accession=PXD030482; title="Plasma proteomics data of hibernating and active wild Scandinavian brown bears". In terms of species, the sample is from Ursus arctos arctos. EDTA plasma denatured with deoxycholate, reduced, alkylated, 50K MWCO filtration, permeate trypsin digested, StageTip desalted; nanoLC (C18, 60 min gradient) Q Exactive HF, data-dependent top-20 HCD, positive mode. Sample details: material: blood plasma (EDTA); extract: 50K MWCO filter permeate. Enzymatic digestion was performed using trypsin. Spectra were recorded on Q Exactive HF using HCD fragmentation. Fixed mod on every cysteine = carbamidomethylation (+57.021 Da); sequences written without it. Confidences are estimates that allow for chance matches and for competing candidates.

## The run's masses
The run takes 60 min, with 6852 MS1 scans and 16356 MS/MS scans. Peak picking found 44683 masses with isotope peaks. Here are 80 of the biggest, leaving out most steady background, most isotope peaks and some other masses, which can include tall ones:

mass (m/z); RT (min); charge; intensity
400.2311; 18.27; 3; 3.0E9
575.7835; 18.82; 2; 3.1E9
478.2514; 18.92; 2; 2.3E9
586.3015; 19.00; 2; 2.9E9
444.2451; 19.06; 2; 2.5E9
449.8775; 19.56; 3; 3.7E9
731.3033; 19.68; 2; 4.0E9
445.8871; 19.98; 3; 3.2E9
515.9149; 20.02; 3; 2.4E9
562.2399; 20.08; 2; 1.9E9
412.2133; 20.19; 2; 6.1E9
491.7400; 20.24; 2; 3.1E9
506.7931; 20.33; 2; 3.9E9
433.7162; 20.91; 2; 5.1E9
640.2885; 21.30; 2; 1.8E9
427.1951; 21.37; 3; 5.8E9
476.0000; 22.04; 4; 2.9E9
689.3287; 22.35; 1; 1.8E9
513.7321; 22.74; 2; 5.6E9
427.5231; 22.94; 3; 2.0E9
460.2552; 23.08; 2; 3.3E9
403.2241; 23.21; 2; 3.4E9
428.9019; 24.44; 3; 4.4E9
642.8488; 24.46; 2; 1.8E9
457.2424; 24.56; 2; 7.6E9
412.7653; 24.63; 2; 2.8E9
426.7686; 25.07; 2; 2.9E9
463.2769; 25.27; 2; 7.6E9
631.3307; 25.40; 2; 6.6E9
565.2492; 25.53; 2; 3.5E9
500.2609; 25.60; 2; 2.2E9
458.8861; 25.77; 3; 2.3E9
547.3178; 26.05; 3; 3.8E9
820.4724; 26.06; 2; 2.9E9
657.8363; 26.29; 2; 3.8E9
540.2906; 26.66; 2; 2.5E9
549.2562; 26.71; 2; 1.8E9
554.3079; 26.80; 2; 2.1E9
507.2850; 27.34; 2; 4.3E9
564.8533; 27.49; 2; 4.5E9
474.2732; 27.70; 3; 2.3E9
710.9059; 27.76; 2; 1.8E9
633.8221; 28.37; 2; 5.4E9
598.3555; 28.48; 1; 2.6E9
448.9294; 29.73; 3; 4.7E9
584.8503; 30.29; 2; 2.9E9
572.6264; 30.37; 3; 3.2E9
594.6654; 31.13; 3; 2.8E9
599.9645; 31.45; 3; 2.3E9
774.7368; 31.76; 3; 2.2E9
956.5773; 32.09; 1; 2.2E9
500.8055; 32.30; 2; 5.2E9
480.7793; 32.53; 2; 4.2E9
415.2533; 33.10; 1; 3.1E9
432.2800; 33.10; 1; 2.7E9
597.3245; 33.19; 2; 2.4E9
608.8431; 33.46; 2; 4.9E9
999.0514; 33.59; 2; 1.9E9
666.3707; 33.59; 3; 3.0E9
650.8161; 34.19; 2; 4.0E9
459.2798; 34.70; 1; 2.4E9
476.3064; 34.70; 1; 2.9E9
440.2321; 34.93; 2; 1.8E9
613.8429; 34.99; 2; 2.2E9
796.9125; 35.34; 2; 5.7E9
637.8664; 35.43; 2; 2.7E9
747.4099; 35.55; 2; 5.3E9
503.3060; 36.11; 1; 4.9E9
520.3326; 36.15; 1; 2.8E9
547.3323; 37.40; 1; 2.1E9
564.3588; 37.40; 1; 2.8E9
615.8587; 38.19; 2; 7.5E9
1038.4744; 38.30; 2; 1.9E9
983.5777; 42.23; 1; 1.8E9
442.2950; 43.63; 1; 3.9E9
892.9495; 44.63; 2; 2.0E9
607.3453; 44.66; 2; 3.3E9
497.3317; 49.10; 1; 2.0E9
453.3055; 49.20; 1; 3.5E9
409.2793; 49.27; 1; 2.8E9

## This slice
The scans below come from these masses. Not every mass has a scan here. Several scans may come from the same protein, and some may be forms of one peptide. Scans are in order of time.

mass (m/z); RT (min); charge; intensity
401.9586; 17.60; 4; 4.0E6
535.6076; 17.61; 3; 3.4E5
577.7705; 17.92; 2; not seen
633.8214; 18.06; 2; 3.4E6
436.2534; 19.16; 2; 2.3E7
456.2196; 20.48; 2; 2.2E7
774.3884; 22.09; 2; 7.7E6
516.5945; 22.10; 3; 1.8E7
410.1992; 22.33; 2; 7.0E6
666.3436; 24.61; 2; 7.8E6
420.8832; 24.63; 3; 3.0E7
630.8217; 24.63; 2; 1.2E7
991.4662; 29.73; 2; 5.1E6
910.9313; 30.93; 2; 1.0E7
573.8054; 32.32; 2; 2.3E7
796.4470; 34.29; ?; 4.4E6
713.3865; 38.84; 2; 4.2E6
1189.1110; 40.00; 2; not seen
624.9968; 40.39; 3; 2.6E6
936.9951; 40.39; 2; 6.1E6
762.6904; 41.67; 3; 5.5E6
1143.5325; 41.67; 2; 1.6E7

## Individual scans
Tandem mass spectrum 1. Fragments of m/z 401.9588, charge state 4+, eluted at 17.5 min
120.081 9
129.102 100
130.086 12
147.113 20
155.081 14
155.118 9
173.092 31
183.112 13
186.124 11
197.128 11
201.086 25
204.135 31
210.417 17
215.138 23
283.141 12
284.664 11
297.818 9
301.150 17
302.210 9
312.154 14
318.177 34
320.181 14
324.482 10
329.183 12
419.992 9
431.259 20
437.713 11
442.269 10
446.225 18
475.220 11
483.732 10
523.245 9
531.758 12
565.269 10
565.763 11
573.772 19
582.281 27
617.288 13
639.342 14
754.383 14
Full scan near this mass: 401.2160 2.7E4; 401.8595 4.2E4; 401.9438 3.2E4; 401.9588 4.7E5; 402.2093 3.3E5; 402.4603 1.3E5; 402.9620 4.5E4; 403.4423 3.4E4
Fragment annotation: 147.11 [y1 +K], 204.14 [y2 +G], 318.18 [y3 +N], 431.26 [y4 +L], 284.66 [y5^2+ +H], 320.18 [y6^2+ +A], 754.38 [y7 +D], 446.23 [y8^2+ +H], 297.82 [y8^3+], 531.76 [y10^2+ +GN], 582.28 [y11^2+ +T], 329.18 [b3 +KAE], 442.27 [b4 +I], 483.73 [b9^2+], 129.10 [y1-H2O], 130.09 [y1-NH3], 186.12 [y2-H2O], 301.15 [y3-NH3], 437.71 [y8-NH3^2+], 523.25 [y10-NH3^2+], 573.77 [y11-NH3^2+], 183.11 [b2-NH3], 312.15 [b3-NH3], 475.22 [b9-NH3^2+], 173.09 [internal-AE-CO], 197.13 [internal-IT-H2O], 201.09 [internal-AE], 215.14 [internal-IT]
Best match: KAEITGNHDAHLNGK
Match probability: 0.99

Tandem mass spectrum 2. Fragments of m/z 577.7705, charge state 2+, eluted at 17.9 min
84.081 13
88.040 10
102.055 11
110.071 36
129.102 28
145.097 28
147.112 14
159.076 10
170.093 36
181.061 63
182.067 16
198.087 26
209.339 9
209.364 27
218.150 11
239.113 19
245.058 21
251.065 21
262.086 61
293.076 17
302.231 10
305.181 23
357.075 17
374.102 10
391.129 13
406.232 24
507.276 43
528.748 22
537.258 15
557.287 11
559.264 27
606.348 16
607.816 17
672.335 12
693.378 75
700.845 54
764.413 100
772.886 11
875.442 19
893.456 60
Fragment annotation: 147.11 [y1 +K], 218.15 [y2 +A], 305.18 [y3 +S], 406.23 [y4 +T], 507.28 [y5 +T], 606.35 [y6 +V], 693.38 [y7 +S], 764.41 [y8 +A], 893.46 [y9 +E], 262.09 [b2 +NM[+15.9949]], 391.13 [b3 +E], 129.10 [y1-H2O], 875.44 [y9-H2O], 198.09 [b2-CH4SO], 245.06 [b2-NH3], 374.10 [b3-NH3], 159.08 [internal-AS], 84.08 [immonium K-NH3], 102.06 [immonium E]
Best match: NM[+15.9949]EASVTTSAK
Match probability: 0.99

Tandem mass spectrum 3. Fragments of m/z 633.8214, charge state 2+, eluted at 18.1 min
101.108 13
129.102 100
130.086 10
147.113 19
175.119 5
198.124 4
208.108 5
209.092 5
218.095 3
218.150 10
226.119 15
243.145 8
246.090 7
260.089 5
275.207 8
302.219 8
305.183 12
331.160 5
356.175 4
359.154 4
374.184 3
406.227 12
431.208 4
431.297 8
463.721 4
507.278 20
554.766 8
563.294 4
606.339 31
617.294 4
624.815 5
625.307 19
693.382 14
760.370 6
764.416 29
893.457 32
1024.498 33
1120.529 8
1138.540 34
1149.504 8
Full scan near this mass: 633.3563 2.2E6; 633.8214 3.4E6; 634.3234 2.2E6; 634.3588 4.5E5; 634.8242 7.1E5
Relative to scan 2, this peptide measures about 112.10 Da heavier. Shared peaks include scan 2's y2, y3, y4, y5, y6, y7, y8 and y9. Shifted by that mass: that scan's b2 to 374.18 (b3 here).
Fragment annotation: 147.11 [y1 +K], 218.15 [y2 +A], 305.18 [y3 +S], 406.23 [y4 +T], 507.28 [y5 +T], 606.34 [y6 +V], 693.38 [y7 +S], 764.42 [y8 +A], 893.46 [y9 +E], 1024.50 [y10 +M], 1138.54 [y11 +N], 243.15 [b2 +KN], 374.18 [b3 +M], 760.37 [b7], 431.21 [b8^2+ +T], 1120.53 [b11 +TSA], 129.10 [y1-H2O], 130.09 [y1-NH3], 226.12 [b2-NH3], 356.18 [b3-H2O], 101.11 [a1], 624.82 [precursor-H2O^2+], 625.31 [precursor-NH3^2+], 218.10 [internal-NM-CO], 246.09 [internal-NM]
Best match: KNMEASVTTSAK
Match probability: 0.99

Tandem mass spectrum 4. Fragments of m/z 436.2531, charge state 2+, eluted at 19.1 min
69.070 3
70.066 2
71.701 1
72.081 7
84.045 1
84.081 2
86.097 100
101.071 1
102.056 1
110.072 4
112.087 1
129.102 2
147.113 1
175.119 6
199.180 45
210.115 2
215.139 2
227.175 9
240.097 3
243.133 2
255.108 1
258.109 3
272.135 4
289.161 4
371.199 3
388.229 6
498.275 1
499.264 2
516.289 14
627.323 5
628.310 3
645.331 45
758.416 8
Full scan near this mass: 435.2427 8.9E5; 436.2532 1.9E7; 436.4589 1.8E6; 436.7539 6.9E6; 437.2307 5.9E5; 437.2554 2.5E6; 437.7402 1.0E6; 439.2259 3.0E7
Fragment annotation: 175.12 [y1 +R], 289.16 [y2 +N], 388.23 [y3 +V], 516.29 [y4 +Q], 645.33 [y5 +E], 758.42 [y6 +I], 227.18 [b2 +II], 272.14 [y2-NH3], 371.20 [y3-NH3], 498.28 [y4-H2O], 499.26 [y4-NH3], 627.32 [y5-H2O], 628.31 [y5-NH3], 199.18 [a2], 215.14 [internal-IE-CO], 240.10 [internal-EQ-H2O], 243.13 [internal-IE], 258.11 [internal-EQ], 72.08 [immonium V], 84.05 [immonium E-H2O], 86.10 [immonium L/I], 101.07 [immonium Q], 102.06 [immonium E], 112.09 [immonium R-NH3]
Best match: IIEQVNR
Match probability: 0.99

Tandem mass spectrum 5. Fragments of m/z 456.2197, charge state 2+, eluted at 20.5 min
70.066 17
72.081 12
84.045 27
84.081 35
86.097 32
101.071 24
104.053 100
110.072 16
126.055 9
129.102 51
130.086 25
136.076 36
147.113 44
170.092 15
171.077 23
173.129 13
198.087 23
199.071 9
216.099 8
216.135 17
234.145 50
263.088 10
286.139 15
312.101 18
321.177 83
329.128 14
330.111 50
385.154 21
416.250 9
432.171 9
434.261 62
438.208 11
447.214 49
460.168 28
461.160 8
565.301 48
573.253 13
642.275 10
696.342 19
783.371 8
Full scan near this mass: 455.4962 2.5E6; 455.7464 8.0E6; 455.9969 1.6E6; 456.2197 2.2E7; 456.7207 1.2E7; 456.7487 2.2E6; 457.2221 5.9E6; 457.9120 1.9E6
Fragment annotation: 147.11 [y1 +K], 234.15 [y2 +S], 321.18 [y3 +S], 434.26 [y4 +L], 565.30 [y5 +M], 696.34 [y6 +M], 783.37 [y7 +S], 216.10 [b2 +QS], 129.10 [y1-H2O], 130.09 [y1-NH3], 216.14 [y2-H2O], 416.25 [y4-H2O], 198.09 [b2-H2O], 199.07 [b2-NH3], 329.13 [b3-H2O], 330.11 [b3-NH3], 460.17 [b4-H2O], 573.25 [b5-H2O], 101.07 [a1], 447.21 [precursor-H2O^2+], 263.09 [internal-MM], 84.05 [immonium Q-NH3], 84.08 [immonium K-NH3], 86.10 [immonium L/I], 104.05 [immonium M]
Best match: QSMMLSSK
Match probability: 0.99

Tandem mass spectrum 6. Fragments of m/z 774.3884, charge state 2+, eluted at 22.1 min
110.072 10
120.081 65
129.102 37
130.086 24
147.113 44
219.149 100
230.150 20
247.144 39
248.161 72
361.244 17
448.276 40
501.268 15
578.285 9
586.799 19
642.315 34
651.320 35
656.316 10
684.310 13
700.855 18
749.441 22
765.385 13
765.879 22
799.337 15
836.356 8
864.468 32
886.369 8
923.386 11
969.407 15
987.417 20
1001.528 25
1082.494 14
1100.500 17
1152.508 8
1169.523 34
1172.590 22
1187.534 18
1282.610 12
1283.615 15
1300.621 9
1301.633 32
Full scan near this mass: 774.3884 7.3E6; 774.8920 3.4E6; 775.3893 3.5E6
Fragment annotation: 147.11 [y1 +K], 248.16 [y2 +T], 361.24 [y3 +L], 448.28 [y4 +S], 749.44 [y7 +STI], 864.47 [y8 +D], 1001.53 [y9 +H], 501.27 [y9^2+], 1172.59 [y11 +GN], 586.80 [y11^2+], 1301.63 [y12 +E], 651.32 [y12^2+], 700.86 [y13^2+ +V], 247.14 [b2 +FV], 684.31 [b6], 799.34 [b7 +D], 886.37 [b8 +S], 987.42 [b9 +T], 1100.50 [b10 +I], 1187.53 [b11 +S], 1300.62 [b12 +L], 129.10 [y1-H2O], 130.09 [y1-NH3], 230.15 [y2-H2O], 578.29 [y11-NH3^2+], 642.32 [y12-H2O^2+], 969.41 [b9-H2O], 1082.49 [b10-H2O], 1169.52 [b11-H2O], 1282.61 [b12-H2O], 219.15 [a2], 656.32 [a6], 765.39 [precursor-H2O^2+], 765.88 [precursor-NH3^2+], 110.07 [immonium H], 120.08 [immonium F], 1283.62 [b12-H2O M+1]
Best match: FVEGNHDSTISLTK
Match probability: 0.99

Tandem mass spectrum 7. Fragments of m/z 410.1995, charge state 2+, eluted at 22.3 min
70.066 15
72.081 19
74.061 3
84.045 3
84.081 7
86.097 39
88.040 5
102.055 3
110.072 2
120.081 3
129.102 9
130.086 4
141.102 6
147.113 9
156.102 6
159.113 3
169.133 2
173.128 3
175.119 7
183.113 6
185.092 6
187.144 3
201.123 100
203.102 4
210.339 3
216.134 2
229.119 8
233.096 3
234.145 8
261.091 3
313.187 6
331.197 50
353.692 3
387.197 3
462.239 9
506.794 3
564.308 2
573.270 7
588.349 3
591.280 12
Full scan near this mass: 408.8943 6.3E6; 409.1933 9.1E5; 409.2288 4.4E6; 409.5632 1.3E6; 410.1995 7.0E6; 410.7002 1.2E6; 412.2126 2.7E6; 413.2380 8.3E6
Fragment annotation: 147.11 [y1 +K], 234.15 [y2 +S], 331.20 [y3 +P], 462.24 [y4 +M], 591.28 [y5 +E], 229.12 [b2 +DI], 129.10 [y1-H2O], 130.09 [y1-NH3], 216.13 [y2-H2O], 313.19 [y3-H2O], 573.27 [y5-H2O], 88.04 [a1], 201.12 [a2], 185.09 [internal-PS], 233.10 [internal-EM-CO], 261.09 [internal-EM], 70.07 [immonium P], 84.05 [immonium E-H2O], 84.08 [immonium K-NH3], 86.10 [immonium L/I], 102.06 [immonium E]
Best match: DIEMPSK
Match probability: 0.99

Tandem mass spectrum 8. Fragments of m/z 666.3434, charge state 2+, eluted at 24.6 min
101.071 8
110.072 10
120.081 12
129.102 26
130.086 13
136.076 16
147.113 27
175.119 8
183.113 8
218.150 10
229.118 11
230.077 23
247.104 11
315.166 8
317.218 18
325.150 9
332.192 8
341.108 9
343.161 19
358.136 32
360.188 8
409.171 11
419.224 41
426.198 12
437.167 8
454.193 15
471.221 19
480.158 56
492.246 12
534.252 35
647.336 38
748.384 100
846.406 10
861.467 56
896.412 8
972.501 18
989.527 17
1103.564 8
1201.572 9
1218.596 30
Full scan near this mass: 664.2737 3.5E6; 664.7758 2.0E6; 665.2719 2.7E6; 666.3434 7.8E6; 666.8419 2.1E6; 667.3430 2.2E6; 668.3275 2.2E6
Fragment annotation: 147.11 [y1 +K], 218.15 [y2 +A], 332.19 [y3 +N], 419.22 [y4 +S], 534.25 [y5 +D], 647.34 [y6 +L], 748.38 [y7 +T], 861.47 [y8 +L], 989.53 [y9 +Q], 1103.56 [y10 +N], 1218.60 [y11 +N[+0.9840]], 229.12 [b2 +IN[+0.9840]], 343.16 [b3 +N], 471.22 [b4 +Q], 129.10 [y1-H2O], 130.09 [y1-NH3], 972.50 [y9-NH3], 1201.57 [y11-NH3], 325.15 [b3-H2O], 454.19 [b4-NH3], 315.17 [a3], 230.08 [internal-N[+0.9840]N], 358.14 [internal-N[+0.9840]NQ], 101.07 [immonium Q]
Best match: IN[+0.9840]NQLTLDSNAK
Match probability: 0.99

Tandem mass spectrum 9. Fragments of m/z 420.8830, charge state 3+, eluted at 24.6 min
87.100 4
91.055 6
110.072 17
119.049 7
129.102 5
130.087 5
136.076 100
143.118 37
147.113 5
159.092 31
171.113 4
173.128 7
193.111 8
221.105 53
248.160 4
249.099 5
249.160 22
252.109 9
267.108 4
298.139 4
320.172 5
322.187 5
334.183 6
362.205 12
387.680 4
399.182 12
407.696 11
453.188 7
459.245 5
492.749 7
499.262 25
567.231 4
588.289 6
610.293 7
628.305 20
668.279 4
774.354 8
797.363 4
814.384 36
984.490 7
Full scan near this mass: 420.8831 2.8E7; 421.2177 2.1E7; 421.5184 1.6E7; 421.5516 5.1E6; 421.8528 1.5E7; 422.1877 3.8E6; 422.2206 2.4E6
Fragment annotation: 147.11 [y1 +K], 248.16 [y2 +T], 362.21 [y3 +N], 499.26 [y4 +H], 628.31 [y5 +E], 814.38 [y6 +W], 407.70 [y6^2+], 984.49 [y8 +GI], 492.75 [y8^2+], 129.10 [y1-H2O], 130.09 [y1-NH3], 610.29 [y5-H2O], 797.36 [y6-NH3], 399.18 [y6-NH3^2+], 249.16 [a2], 143.12 [internal-GI-CO], 171.11 [internal-GI], 249.10 [internal-EH-H2O], 252.11 [internal-HN], 267.11 [internal-EH], 453.19 [internal-WEH], 567.23 [internal-WEHN], 110.07 [immonium H], 136.08 [immonium Y], 159.09 [immonium W]
Best match: IYGIWEHNTK
Match probability: 0.99

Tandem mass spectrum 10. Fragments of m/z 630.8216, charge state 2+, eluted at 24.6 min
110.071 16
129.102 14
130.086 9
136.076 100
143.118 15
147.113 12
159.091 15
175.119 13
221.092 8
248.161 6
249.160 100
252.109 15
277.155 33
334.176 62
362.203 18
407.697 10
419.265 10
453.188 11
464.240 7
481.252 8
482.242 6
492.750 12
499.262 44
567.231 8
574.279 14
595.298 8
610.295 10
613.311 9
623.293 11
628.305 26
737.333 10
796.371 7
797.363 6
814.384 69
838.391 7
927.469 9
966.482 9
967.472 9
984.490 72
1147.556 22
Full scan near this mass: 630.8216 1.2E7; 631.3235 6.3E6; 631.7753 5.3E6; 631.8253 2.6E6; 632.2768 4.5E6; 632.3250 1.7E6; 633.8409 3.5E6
Same neutral mass as scan 9, at another charge and at about the same time. The peaks in common include that scan's y2, y3, y4, y5, y6, y6^2+, y8 and y8^2+.
Fragment annotation: 147.11 [y1 +K], 248.16 [y2 +T], 362.20 [y3 +N], 499.26 [y4 +H], 628.31 [y5 +E], 814.38 [y6 +W], 407.70 [y6^2+], 927.47 [y7 +I], 464.24 [y7^2+], 984.49 [y8 +G], 492.75 [y8^2+], 1147.56 [y9 +Y], 574.28 [y9^2+], 277.16 [b2 +IY], 334.18 [b3 +G], 129.10 [y1-H2O], 130.09 [y1-NH3], 481.25 [y4-H2O], 610.30 [y5-H2O], 796.37 [y6-H2O], 797.36 [y6-NH3], 966.48 [y8-H2O], 967.47 [y8-NH3], 249.16 [a2], 221.09 [internal-YG], 252.11 [internal-HN], 453.19 [internal-WEH], 567.23 [internal-WEHN], 110.07 [immonium H], 136.08 [immonium Y], 159.09 [immonium W]
Best match: IYGIWEHNTK
Match probability: 0.99

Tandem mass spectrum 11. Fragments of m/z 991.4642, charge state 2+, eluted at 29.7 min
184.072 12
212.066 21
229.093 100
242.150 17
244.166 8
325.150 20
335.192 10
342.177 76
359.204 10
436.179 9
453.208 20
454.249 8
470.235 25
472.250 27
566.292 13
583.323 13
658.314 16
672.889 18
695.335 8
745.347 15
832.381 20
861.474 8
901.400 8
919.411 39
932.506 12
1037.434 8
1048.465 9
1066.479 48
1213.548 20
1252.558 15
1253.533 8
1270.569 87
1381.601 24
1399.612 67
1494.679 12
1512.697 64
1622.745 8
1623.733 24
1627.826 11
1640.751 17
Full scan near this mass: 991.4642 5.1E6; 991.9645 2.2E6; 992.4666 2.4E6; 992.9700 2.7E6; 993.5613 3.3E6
Fragment annotation: 335.19 [y3 +TSK], 472.25 [y4 +H], 658.31 [y6 +GE], 745.35 [y7 +S], 832.38 [y8 +S], 919.41 [y9 +S], 1066.48 [y10 +F], 1213.55 [y11 +F], 1270.57 [y12 +G], 1399.61 [y13 +E], 1512.70 [y14 +L], 1640.75 [y15 +Q], 229.09 [b2 +NN], 342.18 [b3 +L], 470.24 [b4 +Q], 583.32 [b5 +L], 901.40 [y9-H2O], 1048.47 [y10-H2O], 1252.56 [y12-H2O], 1253.53 [y12-NH3], 1381.60 [y13-H2O], 1494.68 [y14-H2O], 1622.75 [y15-H2O], 1623.73 [y15-NH3], 212.07 [b2-NH3], 325.15 [b3-NH3], 453.21 [b4-NH3], 566.29 [b5-NH3], 695.34 [b6-NH3], 242.15 [internal-LQ]
Best match: NNLQLEGFFSSSGEHTSK
Match probability: 0.99

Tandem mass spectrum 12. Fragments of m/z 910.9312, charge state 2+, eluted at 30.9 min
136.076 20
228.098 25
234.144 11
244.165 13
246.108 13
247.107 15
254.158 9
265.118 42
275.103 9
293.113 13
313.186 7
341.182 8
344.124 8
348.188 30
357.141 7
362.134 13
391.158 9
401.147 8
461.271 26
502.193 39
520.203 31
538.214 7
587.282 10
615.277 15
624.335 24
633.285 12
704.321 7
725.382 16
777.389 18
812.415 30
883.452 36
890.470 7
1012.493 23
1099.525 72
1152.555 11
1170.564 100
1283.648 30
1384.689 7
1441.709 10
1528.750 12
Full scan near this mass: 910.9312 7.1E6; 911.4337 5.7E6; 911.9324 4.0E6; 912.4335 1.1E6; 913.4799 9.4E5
Fragment annotation: 234.14 [y2 +SK], 348.19 [y3 +N], 461.27 [y4 +L], 624.34 [y5 +Y], 725.38 [y6 +T], 812.42 [y7 +S], 883.45 [y8 +A], 1012.49 [y9 +E], 1099.53 [y10 +S], 1170.56 [y11 +A], 1283.65 [y12 +I], 1384.69 [y13 +T], 1441.71 [y14 +G], 1528.75 [y15 +S], 293.11 [b2 +EY], 538.21 [b5 +SGT], 1152.56 [y11-H2O], 275.10 [b2-H2O], 362.13 [b3-H2O], 520.20 [b5-H2O], 633.29 [b6-H2O], 704.32 [b7-H2O], 265.12 [a2], 228.10 [internal-SGT-H2O], 246.11 [internal-SGT], 136.08 [immonium Y]
Best match: EYSGTIASEASTYLNSK
Match probability: 0.99

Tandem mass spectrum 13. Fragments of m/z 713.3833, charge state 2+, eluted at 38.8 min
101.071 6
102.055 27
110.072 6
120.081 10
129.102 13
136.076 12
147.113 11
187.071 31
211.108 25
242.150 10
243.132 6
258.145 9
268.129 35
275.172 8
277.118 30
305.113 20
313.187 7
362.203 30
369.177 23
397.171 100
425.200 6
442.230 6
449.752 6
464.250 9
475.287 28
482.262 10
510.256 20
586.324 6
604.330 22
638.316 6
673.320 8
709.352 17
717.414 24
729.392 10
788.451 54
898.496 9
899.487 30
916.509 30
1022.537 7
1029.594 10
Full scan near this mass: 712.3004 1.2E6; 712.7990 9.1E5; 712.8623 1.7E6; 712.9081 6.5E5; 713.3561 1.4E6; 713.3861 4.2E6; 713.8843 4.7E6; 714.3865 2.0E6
Fragment annotation: 147.11 [y1 +K], 275.17 [y2 +Q], 362.20 [y3 +S], 475.29 [y4 +L], 604.33 [y5 +E], 717.41 [y6 +L], 788.45 [y7 +A], 916.51 [y8 +Q], 1029.59 [y9 +I], 211.11 [b2 +LN[-17.0265]], 268.13 [b3 +G], 397.17 [b4 +E], 510.26 [b5 +I], 638.32 [b6 +Q], 709.35 [b7 +A], 129.10 [y1-H2O], 258.15 [y2-NH3], 586.32 [y5-H2O], 898.50 [y8-H2O], 899.49 [y8-NH3], 449.75 [y8-H2O^2+], 369.18 [a4], 482.26 [a5], 187.07 [internal-GE], 242.15 [internal-IQ], 243.13 [internal-EI], 313.19 [internal-IQA], 442.23 [internal-EIQA], 101.07 [immonium Q], 102.06 [immonium E]
Best match: LN[-17.0265]GEIQALELSQK
Match probability: 0.75

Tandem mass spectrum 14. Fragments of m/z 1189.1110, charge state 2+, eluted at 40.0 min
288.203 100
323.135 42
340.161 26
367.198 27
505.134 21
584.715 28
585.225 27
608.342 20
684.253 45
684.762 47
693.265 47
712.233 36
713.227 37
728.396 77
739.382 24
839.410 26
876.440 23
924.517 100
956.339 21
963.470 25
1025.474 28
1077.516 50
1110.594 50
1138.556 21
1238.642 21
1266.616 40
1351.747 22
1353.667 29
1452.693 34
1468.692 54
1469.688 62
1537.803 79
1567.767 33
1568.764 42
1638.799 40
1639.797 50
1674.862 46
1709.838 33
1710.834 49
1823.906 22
Fragment annotation: 288.20 [y2 +LR], 728.40 [y6], 924.52 [y8 +PV], 1110.59 [y9 +W], 1238.64 [y10 +Q], 1351.75 [y11 +L], 1537.80 [y13 +GE], 1674.86 [y14 +H], 839.41 [b7], 1025.47 [b9 +GE], 1138.56 [b10 +L], 1266.62 [b11 +Q], 1452.69 [b12 +W]
Best match: TIDQMLHGELQWPVPEVDLR at M+1
Match probability: 0.90

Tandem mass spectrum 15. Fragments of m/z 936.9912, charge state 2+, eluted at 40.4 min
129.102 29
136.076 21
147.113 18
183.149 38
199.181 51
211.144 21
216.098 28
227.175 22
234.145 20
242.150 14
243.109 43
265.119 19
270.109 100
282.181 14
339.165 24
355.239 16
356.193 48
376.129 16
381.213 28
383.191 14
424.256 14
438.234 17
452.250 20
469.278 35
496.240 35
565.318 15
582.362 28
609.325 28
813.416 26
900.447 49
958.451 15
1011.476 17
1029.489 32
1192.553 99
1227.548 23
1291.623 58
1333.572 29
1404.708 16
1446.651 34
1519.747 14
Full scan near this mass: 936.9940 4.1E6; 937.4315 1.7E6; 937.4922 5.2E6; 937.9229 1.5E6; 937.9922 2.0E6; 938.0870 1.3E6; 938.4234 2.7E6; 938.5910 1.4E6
Fragment annotation: 147.11 [y1 +K], 234.15 [y2 +S], 381.21 [y3 +F], 496.24 [y4 +D], 609.33 [y5 +L], 813.42 [y7 +GF], 900.45 [y8 +S], 1029.49 [y9 +E], 1192.55 [y10 +Y], 1291.62 [y11 +V], 1404.71 [y12 +L], 227.18 [b2 +LI], 469.28 [b4 +QN], 582.36 [b5 +L], 129.10 [y1-H2O], 1011.48 [y9-H2O], 452.25 [b4-NH3], 199.18 [a2], 242.15 [internal-IQ], 243.11 [internal-QN], 356.19 [internal-IQN], 136.08 [immonium Y]
Best match: LIQNLVYESGFLDFSK
Match probability: 0.99

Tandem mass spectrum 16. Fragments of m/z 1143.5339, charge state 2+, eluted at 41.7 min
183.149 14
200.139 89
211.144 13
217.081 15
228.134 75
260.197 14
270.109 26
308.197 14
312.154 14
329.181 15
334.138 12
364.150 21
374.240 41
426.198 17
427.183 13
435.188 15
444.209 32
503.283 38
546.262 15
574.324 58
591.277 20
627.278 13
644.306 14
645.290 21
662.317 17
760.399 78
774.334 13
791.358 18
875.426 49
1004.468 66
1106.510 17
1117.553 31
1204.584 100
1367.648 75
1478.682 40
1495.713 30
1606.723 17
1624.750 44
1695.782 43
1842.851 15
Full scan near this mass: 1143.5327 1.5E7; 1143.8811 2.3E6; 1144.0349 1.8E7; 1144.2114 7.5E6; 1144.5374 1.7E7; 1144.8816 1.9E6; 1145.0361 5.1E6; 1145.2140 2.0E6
Fragment annotation: 260.20 [y2 +LK], 374.24 [y3 +N], 503.28 [y4 +E], 574.32 [y5 +A], 760.40 [y6 +W], 875.43 [y7 +D], 1004.47 [y8 +E], 1117.55 [y9 +I], 1204.58 [y10 +S], 1367.65 [y11 +Y], 1495.71 [y12 +Q], 1624.75 [y13 +E], 1695.78 [y14 +A], 1842.85 [y15 +F], 228.13 [b2 +NL], 329.18 [b3 +T], 444.21 [b4 +D], 591.28 [b5 +F], 662.32 [b6 +A], 791.36 [b7 +E], 1478.68 [y12-NH3], 312.15 [b3-NH3], 426.20 [b4-H2O], 427.18 [b4-NH3], 644.31 [b6-H2O], 645.29 [b6-NH3], 774.33 [b7-NH3], 200.14 [a2], 217.08 [internal-TD], 334.14 [internal-DFA], 364.15 [internal-TDF], 435.19 [internal-TDFA]
Best match: NLTDFAEQYSIEDWAENLK
Match probability: 0.99

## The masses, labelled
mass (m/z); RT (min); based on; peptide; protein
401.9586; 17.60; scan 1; KAEITGNHDAHLNGK; APOB
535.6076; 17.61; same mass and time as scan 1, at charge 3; KAEITGNHDAHLNGK; APOB
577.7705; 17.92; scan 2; NM[+15.9949]EASVTTSAK; APOB
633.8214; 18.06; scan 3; KNMEASVTTSAK; APOB
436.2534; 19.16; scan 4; IIEQVNR; APOB
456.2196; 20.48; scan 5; QSMMLSSK; APOB
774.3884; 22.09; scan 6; FVEGNHDSTISLTK; APOB
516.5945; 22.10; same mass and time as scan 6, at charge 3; FVEGNHDSTISLTK; APOB
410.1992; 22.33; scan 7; DIEMPSK; APOB
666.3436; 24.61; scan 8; IN[+0.9840]NQLTLDSNAK; APOB
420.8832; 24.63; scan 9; IYGIWEHNTK; APOB
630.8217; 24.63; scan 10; IYGIWEHNTK; APOB
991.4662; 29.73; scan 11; NNLQLEGFFSSSGEHTSK; APOB
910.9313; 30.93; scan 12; EYSGTIASEASTYLNSK; APOB
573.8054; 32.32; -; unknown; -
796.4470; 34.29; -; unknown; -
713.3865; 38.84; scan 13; LN[-17.0265]GEIQALELSQK (uncertain); APOB, if the peptide is right
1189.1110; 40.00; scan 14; TIDQMLHGELQWPVPEVDLR at M+1; APOB
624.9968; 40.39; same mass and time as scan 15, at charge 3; LIQNLVYESGFLDFSK; APOB
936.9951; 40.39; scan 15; LIQNLVYESGFLDFSK; APOB
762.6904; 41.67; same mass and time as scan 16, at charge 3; NLTDFAEQYSIEDWAENLK; APOB
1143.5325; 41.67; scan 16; NLTDFAEQYSIEDWAENLK; APOB

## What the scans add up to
- Scans 1, 2, 3, 4, 5, 6, 7, 8, 9, 10, 11, 12, 14, 15 and 16: 14 peptides of Apolipoprotein B (APOB, A0A452SJS0, Ursus americanus). These scans cover residues 2401-2407, 2549-2567, 2627-2633, 2664-2683, 2815-2822, 2866-2877, 2959-2974, 3003-3017, 3269-3294, 3372-3388 and 3423-3450 of its 4436 residues. Scan 13 may belong here too.